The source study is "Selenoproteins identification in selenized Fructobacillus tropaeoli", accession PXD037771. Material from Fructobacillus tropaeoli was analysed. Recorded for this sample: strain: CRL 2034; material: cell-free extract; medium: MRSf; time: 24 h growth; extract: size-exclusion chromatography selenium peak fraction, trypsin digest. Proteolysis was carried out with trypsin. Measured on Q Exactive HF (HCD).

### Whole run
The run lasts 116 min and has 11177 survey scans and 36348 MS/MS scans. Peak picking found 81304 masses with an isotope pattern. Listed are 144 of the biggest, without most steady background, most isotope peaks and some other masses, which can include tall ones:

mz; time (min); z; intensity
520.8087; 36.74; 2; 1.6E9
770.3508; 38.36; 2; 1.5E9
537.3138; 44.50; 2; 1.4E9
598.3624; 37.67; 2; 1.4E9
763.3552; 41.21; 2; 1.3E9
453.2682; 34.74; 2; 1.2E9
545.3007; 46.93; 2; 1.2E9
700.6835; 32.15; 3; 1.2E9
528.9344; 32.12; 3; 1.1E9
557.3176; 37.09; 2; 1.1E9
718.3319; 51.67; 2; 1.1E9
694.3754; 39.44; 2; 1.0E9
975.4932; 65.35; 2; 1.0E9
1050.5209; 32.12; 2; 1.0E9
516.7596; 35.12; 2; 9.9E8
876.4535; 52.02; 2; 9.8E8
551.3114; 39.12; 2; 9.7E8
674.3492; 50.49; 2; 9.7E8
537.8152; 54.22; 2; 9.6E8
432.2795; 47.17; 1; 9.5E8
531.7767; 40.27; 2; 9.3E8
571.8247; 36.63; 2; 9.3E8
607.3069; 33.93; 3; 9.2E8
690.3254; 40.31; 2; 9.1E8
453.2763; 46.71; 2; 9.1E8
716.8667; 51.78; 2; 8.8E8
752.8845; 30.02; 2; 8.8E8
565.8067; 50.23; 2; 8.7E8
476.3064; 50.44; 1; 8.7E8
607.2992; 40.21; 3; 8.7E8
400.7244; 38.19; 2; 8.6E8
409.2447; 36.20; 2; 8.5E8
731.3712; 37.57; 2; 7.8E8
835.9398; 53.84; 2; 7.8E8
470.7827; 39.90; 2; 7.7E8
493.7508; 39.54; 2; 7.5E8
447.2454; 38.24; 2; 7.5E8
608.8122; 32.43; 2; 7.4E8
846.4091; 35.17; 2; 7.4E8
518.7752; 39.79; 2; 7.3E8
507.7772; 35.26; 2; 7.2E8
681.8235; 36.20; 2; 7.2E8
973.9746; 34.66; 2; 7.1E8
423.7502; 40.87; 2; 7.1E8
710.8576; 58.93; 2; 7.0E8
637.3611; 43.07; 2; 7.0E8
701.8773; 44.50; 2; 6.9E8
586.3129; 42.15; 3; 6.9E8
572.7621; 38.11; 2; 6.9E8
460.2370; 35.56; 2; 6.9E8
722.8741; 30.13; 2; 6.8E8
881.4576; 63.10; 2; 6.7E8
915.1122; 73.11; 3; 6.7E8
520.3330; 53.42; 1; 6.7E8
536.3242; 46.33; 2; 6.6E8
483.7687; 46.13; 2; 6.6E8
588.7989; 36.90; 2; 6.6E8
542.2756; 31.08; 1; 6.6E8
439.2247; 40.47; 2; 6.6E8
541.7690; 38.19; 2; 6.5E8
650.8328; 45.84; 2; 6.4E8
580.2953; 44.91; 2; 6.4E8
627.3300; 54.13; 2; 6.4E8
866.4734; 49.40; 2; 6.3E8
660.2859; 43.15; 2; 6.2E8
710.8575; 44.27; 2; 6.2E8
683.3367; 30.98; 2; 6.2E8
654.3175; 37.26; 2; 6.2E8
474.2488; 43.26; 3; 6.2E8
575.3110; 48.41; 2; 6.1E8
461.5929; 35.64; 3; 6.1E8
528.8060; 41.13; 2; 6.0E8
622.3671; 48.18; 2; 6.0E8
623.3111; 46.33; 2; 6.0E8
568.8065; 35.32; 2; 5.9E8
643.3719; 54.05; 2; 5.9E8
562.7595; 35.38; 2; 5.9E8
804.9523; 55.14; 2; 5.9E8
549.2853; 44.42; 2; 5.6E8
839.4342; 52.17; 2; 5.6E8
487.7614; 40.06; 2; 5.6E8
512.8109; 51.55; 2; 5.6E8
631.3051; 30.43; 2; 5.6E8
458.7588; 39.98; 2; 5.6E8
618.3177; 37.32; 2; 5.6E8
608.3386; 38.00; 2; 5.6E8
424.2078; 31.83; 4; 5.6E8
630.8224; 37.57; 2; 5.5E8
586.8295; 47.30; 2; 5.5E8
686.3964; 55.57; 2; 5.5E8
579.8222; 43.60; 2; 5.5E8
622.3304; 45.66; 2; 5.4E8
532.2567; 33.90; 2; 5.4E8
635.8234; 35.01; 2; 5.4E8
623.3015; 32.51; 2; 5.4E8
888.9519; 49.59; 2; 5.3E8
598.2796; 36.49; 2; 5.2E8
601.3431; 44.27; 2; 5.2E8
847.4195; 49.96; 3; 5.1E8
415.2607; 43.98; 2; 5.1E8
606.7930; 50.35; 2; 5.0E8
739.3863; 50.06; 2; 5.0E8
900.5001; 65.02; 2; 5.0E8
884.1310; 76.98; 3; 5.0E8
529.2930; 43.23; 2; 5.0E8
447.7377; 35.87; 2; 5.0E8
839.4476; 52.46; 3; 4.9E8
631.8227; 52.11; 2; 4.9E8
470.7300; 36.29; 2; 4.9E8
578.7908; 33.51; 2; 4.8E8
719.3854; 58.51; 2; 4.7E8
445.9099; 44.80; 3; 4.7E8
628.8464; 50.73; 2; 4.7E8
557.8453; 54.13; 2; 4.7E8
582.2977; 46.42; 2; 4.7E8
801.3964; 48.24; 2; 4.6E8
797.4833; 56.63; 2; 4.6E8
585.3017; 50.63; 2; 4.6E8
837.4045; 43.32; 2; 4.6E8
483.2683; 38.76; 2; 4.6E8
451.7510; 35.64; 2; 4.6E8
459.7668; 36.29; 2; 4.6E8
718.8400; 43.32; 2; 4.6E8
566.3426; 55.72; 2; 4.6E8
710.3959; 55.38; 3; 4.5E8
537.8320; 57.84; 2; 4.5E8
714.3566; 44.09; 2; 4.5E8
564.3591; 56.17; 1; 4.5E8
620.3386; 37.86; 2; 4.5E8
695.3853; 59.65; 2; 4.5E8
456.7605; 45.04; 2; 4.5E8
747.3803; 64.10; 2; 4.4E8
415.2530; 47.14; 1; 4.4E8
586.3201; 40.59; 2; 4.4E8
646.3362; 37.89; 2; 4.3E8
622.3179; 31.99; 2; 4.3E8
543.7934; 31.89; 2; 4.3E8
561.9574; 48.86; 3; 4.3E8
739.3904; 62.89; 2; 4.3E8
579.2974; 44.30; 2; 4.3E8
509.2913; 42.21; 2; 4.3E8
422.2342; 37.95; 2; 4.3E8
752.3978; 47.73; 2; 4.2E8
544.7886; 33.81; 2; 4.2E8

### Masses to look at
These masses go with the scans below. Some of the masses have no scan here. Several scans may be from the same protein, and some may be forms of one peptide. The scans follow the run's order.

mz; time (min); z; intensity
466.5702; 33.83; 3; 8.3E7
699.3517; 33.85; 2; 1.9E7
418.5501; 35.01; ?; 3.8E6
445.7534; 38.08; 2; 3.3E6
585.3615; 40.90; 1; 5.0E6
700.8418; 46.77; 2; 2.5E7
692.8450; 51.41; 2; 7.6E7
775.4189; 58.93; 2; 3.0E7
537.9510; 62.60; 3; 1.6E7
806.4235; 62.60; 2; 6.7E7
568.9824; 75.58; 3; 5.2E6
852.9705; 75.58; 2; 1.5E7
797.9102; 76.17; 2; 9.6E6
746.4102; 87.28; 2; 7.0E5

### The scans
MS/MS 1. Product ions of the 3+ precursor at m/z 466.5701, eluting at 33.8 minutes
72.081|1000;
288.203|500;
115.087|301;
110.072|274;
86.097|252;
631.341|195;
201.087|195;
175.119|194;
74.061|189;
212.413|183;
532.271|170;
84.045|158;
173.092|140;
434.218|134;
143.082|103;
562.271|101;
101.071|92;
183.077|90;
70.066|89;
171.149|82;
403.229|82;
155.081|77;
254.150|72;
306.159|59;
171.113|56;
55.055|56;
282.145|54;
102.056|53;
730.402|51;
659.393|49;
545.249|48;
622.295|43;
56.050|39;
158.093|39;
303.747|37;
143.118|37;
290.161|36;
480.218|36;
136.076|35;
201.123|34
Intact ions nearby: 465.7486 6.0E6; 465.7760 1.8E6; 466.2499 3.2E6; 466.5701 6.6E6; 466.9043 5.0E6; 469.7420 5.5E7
Ions assigned:
175.119,y1
306.159,y2
434.218,y3
562.271,y4
143.082,b2
622.295,b7
158.093,y1-NH3
545.249,y4-NH3
115.087,a2
74.061,T immonium
84.045,Q-NH3 immonium
86.097,L/I immonium
101.071,Q immonium
110.072,H immonium
Putative peptide: AAGLHGDLTQQMR
Probability correct: 0.99

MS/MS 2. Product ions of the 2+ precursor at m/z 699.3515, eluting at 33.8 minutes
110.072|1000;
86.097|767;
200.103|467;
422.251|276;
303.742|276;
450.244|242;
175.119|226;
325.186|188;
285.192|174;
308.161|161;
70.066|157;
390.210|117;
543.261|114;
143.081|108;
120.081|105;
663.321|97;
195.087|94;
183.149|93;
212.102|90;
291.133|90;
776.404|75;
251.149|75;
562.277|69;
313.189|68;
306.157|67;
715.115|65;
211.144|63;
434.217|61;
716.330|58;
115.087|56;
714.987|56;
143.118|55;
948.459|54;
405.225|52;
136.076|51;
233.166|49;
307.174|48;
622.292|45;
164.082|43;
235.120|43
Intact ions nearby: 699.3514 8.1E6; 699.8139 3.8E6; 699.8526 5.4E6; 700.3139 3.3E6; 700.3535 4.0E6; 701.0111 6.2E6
The same neutral mass as scan 1, in a different charge state and at about the same time. Shared peaks include scan 1's b2, b7, y1, y2, y3 and y4.
Ions assigned:
175.119,y1
306.157,y2
434.217,y3
562.277,y4
663.321,y5
776.404,y6
948.459,y8
543.261,y9 2+
143.081,b2
200.103,b3
313.189,b4
450.244,b5
622.292,b7
115.087,a2
285.192,a4
422.251,a5
195.087,internal-HG
251.149,internal-LH
86.097,L/I immonium
110.072,H immonium
Putative peptide: AAGLHGDLTQQMR
Probability correct: 0.99

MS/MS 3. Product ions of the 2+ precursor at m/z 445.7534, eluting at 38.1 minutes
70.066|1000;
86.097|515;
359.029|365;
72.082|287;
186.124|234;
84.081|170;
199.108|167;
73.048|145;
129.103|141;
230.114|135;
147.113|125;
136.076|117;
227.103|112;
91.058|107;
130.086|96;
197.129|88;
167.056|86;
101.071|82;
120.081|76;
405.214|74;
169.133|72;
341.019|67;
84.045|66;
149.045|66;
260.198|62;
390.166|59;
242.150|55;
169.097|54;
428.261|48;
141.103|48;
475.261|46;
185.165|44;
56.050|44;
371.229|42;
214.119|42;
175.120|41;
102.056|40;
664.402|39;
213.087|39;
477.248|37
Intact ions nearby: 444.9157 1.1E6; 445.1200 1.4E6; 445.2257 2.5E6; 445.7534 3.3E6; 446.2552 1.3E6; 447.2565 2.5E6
Ions assigned:
147.113,y1
260.198,y2
664.402,y5
227.103,b2
390.166,b3
129.103,y1-H2O
130.086,y1-NH3
371.229,y3-NH3
199.108,a2
242.150,internal-IQ
405.214,internal-YIQ
70.066,P immonium
84.045,E-H2O immonium
84.081,K-NH3 immonium
86.097,L/I immonium
101.071,Q immonium
102.056,E immonium
136.076,Y immonium
Putative peptide: PEYIQIK
Probability correct: 0.40

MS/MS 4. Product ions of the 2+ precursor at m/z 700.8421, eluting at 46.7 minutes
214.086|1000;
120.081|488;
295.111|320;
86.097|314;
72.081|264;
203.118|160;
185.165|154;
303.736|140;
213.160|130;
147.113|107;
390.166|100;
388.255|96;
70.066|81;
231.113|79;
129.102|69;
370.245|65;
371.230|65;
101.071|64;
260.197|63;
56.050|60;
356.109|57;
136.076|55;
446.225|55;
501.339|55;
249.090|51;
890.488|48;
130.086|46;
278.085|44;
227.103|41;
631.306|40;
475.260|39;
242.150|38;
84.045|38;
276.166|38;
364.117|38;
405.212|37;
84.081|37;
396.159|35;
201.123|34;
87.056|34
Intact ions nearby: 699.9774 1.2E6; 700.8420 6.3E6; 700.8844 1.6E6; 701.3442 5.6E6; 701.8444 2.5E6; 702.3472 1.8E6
Ions assigned:
147.113,y1
260.197,y2
388.255,y3
501.339,y4
295.111,b2
396.159,b3
129.102,y1-H2O
130.086,y1-NH3
370.245,y3-H2O
371.230,y3-NH3
231.113,b2-CH4SO
364.117,internal-M[+15.9949]TD
390.166,internal-PEY
405.212,internal-YIQ
631.306,internal-PEYIQ
70.066,P immonium
84.045,E-H2O immonium
84.081,K-NH3 immonium
86.097,L/I immonium
101.071,Q immonium
120.081,F immonium
136.076,Y immonium
Putative peptide: FM[+15.9949]TDPEYIQIK
Probability correct: 0.99

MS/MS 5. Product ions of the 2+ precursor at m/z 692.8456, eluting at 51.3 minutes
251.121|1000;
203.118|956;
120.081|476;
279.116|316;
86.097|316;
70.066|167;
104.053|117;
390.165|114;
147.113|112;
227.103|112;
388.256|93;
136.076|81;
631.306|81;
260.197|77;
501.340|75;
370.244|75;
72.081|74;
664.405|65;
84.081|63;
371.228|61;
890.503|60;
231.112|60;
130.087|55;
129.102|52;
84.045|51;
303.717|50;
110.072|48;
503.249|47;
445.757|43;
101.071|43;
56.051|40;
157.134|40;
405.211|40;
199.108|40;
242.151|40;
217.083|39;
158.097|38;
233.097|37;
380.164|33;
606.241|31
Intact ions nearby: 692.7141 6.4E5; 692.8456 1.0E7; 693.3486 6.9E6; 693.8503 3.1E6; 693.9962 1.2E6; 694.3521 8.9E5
Against scan 4, the neutral mass is about 15.99 Da lighter. Shared peaks include that scan's y1, y2, y3 and y4. Shifted by that mass: scan 4's b2 to 279.116, b3 to 380.164.
Ions assigned:
147.113,y1
260.197,y2
388.256,y3
501.340,y4
664.405,y5
890.503,y7
445.757,y7 2+
279.116,b2
380.164,b3
129.102,y1-H2O
130.087,y1-NH3
370.244,y3-H2O
371.228,y3-NH3
251.121,a2
199.108,internal-PE-CO
217.083,internal-TD
227.103,internal-PE
233.097,internal-MT
242.151,internal-IQ
390.165,internal-PEY
405.211,internal-YIQ
503.249,internal-PEYI
631.306,internal-PEYIQ
70.066,P immonium
84.045,E-H2O immonium
84.081,K-NH3 immonium
86.097,L/I immonium
101.071,Q immonium
104.053,M immonium
120.081,F immonium
136.076,Y immonium
Putative peptide: FMTDPEYIQIK
Probability correct: 0.99

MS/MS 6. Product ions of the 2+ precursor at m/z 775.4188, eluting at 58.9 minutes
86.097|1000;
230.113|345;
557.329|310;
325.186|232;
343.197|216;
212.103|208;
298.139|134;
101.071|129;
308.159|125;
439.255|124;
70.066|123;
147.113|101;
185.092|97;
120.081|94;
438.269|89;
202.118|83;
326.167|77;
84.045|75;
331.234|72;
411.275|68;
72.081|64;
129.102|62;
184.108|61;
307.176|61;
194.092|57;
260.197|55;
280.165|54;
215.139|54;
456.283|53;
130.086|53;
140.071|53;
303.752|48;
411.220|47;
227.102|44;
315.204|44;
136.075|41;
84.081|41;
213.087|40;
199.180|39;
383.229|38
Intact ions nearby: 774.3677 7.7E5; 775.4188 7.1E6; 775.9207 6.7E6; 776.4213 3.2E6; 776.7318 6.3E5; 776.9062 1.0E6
Ions assigned:
147.113,y1
260.197,y2
331.234,y3
557.329,y5
230.113,b2
343.197,b3
456.283,b4
129.102,y1-H2O
130.086,y1-NH3
212.103,b2-H2O
213.087,b2-NH3
325.186,b3-H2O
326.167,b3-NH3
438.269,b4-H2O
439.255,b4-NH3
101.071,a1
202.118,a2
315.204,a3
215.139,internal-TL
227.102,internal-PE
298.139,internal-PEA
411.220,internal-PEAI
70.066,P immonium
84.045,E-H2O immonium
84.081,K-NH3 immonium
86.097,L/I immonium
120.081,F immonium
Putative peptide: QTLLFSATMPEAIK
Probability correct: 0.99

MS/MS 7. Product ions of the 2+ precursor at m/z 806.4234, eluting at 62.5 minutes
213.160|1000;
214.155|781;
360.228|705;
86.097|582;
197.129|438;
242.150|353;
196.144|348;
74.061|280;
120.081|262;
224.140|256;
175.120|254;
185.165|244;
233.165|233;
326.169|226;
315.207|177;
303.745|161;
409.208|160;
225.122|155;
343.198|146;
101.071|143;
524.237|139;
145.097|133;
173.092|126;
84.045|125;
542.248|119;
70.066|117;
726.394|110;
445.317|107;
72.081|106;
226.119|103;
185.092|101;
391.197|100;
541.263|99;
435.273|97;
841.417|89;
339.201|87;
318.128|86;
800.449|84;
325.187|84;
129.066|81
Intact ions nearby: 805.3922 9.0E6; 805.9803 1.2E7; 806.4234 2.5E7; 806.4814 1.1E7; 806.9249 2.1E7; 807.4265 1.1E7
Ions assigned:
175.120,y1
435.273,y3
726.394,y5
841.417,y6
242.150,b2
343.198,b3
224.140,b2-H2O
225.122,b2-NH3
325.187,b3-H2O
326.169,b3-NH3
541.263,b5-H2O
542.248,b5-NH3
101.071,a1
214.155,a2
315.207,a3
185.165,internal-LV-CO
213.160,internal-LV
318.128,internal-TTD
72.081,V immonium
74.061,T immonium
84.045,Q-NH3 immonium
86.097,L/I immonium
120.081,F immonium
Putative peptide: QLTTDLVDQYFIR
Probability correct: 0.99

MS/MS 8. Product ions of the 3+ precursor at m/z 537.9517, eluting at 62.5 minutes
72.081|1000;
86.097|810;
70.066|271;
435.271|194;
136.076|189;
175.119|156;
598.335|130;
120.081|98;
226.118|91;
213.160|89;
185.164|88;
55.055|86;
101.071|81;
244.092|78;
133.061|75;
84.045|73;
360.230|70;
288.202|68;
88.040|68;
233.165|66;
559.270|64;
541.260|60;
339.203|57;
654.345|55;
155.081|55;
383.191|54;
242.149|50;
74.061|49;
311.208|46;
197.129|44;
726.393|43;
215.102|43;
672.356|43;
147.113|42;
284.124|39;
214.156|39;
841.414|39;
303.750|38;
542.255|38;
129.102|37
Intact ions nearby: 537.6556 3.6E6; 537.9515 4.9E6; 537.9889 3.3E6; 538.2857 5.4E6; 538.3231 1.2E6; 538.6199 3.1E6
Same neutral mass as scan 7, in a different charge state and at about the same time. The peaks in common include that scan's b2, y1, y3, y5 and y6.
Ions assigned:
175.119,y1
288.202,y2
435.271,y3
598.335,y4
726.393,y5
841.414,y6
242.149,b2
559.270,b5
672.356,b6
541.260,b5-H2O
654.345,b6-H2O
101.071,a1
214.156,a2
185.164,internal-LV-CO
213.160,internal-LV
215.102,internal-VD
244.092,internal-DQ
72.081,V immonium
74.061,T immonium
84.045,Q-NH3 immonium
86.097,L/I immonium
88.040,D immonium
120.081,F immonium
136.076,Y immonium
Putative peptide: QLTTDLVDQYFIR
Probability correct: 0.99

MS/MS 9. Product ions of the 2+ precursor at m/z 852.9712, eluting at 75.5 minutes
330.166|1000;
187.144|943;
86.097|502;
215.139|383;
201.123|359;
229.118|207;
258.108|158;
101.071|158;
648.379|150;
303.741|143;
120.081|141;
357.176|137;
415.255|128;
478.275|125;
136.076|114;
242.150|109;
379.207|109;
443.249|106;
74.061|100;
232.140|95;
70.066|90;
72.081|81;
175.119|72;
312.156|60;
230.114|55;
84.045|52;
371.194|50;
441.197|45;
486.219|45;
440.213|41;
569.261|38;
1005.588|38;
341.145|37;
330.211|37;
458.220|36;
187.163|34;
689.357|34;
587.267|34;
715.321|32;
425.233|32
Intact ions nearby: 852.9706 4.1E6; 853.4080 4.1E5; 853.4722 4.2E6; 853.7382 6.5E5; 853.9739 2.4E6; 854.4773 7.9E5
Ions assigned:
175.119,y1
232.140,y2
379.207,y3
478.275,y4
648.379,y6
1005.588,y9
215.139,b2
330.166,b3
443.249,b4
312.156,b3-H2O
425.233,b4-H2O
74.061,a1
187.144,a2
415.255,a4
201.123,internal-ID-CO
229.118,internal-ID
230.114,internal-QE-CO
242.150,internal-IQ
258.108,internal-QE
357.176,internal-DIQ
371.194,internal-IQE
486.219,internal-DIQE
70.066,P immonium
72.081,V immonium
84.045,E-H2O immonium
86.097,L/I immonium
101.071,Q immonium
120.081,F immonium
Putative peptide: TIDIQEPFLGIVFGR
Probability correct: 0.99

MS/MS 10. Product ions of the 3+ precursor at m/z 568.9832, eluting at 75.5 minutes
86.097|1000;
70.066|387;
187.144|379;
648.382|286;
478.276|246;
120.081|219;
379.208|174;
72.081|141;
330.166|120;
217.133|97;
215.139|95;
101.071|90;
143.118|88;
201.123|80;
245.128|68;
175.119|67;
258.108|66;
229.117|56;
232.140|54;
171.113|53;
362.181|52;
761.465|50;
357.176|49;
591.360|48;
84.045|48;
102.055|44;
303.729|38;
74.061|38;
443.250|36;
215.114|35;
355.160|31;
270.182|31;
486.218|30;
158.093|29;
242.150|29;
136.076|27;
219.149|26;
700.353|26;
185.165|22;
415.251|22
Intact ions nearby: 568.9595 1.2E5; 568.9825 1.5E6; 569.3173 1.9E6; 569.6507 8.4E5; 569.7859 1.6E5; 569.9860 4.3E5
The same neutral mass as scan 9, in a different charge state and at about the same time. Recurring here: scan 9's b2, b3, b4, y1, y2, y3, y4 and y6.
Ions assigned:
175.119,y1
232.140,y2
379.208,y3
478.276,y4
591.360,y5
648.382,y6
761.465,y7
215.139,b2
330.166,b3
443.250,b4
700.353,b6
158.093,y1-NH3
215.114,y2-NH3
362.181,y3-NH3
74.061,a1
187.144,a2
415.251,a4
143.118,internal-LG-CO
171.113,internal-LG
201.123,internal-ID-CO
217.133,internal-PF-CO
229.117,internal-ID
242.150,internal-IQ
245.128,internal-PF
258.108,internal-QE
270.182,internal-GIV
355.160,internal-QEP
357.176,internal-DIQ
486.218,internal-DIQE
70.066,P immonium
72.081,V immonium
84.045,E-H2O immonium
86.097,L/I immonium
101.071,Q immonium
102.055,E immonium
120.081,F immonium
Putative peptide: TIDIQEPFLGIVFGR
Probability correct: 0.99

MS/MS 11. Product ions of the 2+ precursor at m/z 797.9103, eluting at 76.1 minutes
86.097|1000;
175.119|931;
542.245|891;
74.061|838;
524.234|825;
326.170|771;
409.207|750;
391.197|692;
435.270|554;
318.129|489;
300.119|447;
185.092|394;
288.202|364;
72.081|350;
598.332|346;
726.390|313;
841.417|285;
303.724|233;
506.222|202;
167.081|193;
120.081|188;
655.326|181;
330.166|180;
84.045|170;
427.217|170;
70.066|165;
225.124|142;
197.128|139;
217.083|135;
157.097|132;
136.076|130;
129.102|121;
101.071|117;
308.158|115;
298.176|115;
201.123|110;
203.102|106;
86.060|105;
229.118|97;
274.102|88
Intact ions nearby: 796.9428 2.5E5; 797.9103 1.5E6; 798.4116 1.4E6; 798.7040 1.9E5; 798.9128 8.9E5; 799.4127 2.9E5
Against scan 7, the neutral mass is about 17.03 Da lighter. Shared peaks include scan 7's y1, y3, y5 and y6. Moved by the same mass: scan 7's b2 to 225.124, b3 to 326.170.
Ions assigned:
175.119,y1
288.202,y2
435.270,y3
598.332,y4
726.390,y5
841.417,y6
225.124,b2
326.170,b3
427.217,b4
542.245,b5
655.326,b6
308.158,b3-H2O
409.207,b4-H2O
524.234,b5-H2O
84.045,a1
197.128,a2
298.176,a3
185.092,internal-TT-H2O
201.123,internal-DL-CO
203.102,internal-TT
217.083,internal-TD
229.118,internal-DL
300.119,internal-TTD-H2O
318.129,internal-TTD
330.166,internal-TDL
506.222,internal-VDQY
72.081,V immonium
74.061,T immonium
86.097,L/I immonium
101.071,Q immonium
120.081,F immonium
136.076,Y immonium
Putative peptide: [-17.0265]-QLTTDLVDQYFIR
Probability correct: 0.99

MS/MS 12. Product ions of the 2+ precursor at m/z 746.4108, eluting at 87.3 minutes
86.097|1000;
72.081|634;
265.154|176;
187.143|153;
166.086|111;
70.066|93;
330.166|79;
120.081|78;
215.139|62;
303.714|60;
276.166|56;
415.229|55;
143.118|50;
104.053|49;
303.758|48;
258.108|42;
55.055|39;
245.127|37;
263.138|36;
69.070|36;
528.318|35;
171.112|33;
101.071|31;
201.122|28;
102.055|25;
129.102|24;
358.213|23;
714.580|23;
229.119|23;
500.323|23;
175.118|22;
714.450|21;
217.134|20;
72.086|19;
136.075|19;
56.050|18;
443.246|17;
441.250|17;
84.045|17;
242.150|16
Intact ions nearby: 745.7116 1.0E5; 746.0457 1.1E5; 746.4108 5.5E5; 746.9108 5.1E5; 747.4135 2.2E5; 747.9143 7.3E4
Ions assigned:
166.086,y1
265.154,y2
215.139,b2
330.166,b3
443.246,b4
187.143,a2
143.118,internal-LG-CO
171.112,internal-LG
201.122,internal-ID-CO
217.134,internal-PF-CO
229.119,internal-ID
242.150,internal-IQ
245.127,internal-PF
258.108,internal-QE
358.213,internal-PFL
528.318,internal-PFLGI
70.066,P immonium
72.081,V immonium
84.045,E-H2O immonium
86.097,L/I immonium
101.071,Q immonium
102.055,E immonium
120.081,F immonium
Putative peptide: TIDIQEPFLGIVF
Probability correct: 0.35

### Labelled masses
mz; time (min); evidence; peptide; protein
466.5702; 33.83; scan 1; AAGLHGDLTQQMR; Superfamily II DNA and RNA helicase (SrmB) (A0ABN9YUM9)
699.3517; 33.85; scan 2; AAGLHGDLTQQMR; Superfamily II DNA and RNA helicase (SrmB) (A0ABN9YUM9)
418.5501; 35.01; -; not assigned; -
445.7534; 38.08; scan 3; PEYIQIK (only a guess); Superfamily II DNA and RNA helicase (SrmB) (A0ABN9YUM9), if the peptide is right
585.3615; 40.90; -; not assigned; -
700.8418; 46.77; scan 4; FM[+15.9949]TDPEYIQIK; Superfamily II DNA and RNA helicase (SrmB) (A0ABN9YUM9)
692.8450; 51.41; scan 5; FMTDPEYIQIK; Superfamily II DNA and RNA helicase (SrmB) (A0ABN9YUM9)
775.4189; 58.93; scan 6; QTLLFSATMPEAIK; Superfamily II DNA and RNA helicase (SrmB) (A0ABN9YUM9)
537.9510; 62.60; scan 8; QLTTDLVDQYFIR; Superfamily II DNA and RNA helicase (SrmB) (A0ABN9YUM9)
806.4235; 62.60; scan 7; QLTTDLVDQYFIR; Superfamily II DNA and RNA helicase (SrmB) (A0ABN9YUM9)
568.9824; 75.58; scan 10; TIDIQEPFLGIVFGR; Superfamily II DNA and RNA helicase (SrmB) (A0ABN9YUM9)
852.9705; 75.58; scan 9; TIDIQEPFLGIVFGR; Superfamily II DNA and RNA helicase (SrmB) (A0ABN9YUM9)
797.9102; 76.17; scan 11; [-17.0265]-QLTTDLVDQYFIR; Superfamily II DNA and RNA helicase (SrmB) (A0ABN9YUM9)
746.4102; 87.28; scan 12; TIDIQEPFLGIVF (only a guess); Superfamily II DNA and RNA helicase (SrmB) (A0ABN9YUM9), if the peptide is right

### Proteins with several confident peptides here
- Scans 1, 2, 4, 5, 6, 7, 8, 9, 10 and 11: 5 peptides of Superfamily II DNA and RNA helicase (SrmB) (R53137_KAKDMLNK_01056, A0ABN9YUM9). These scans cover residues 176-189, 195-205, 208-220, 233-247 and 266-278 of its 520 residues. Scans 3 and 12 may belong here too.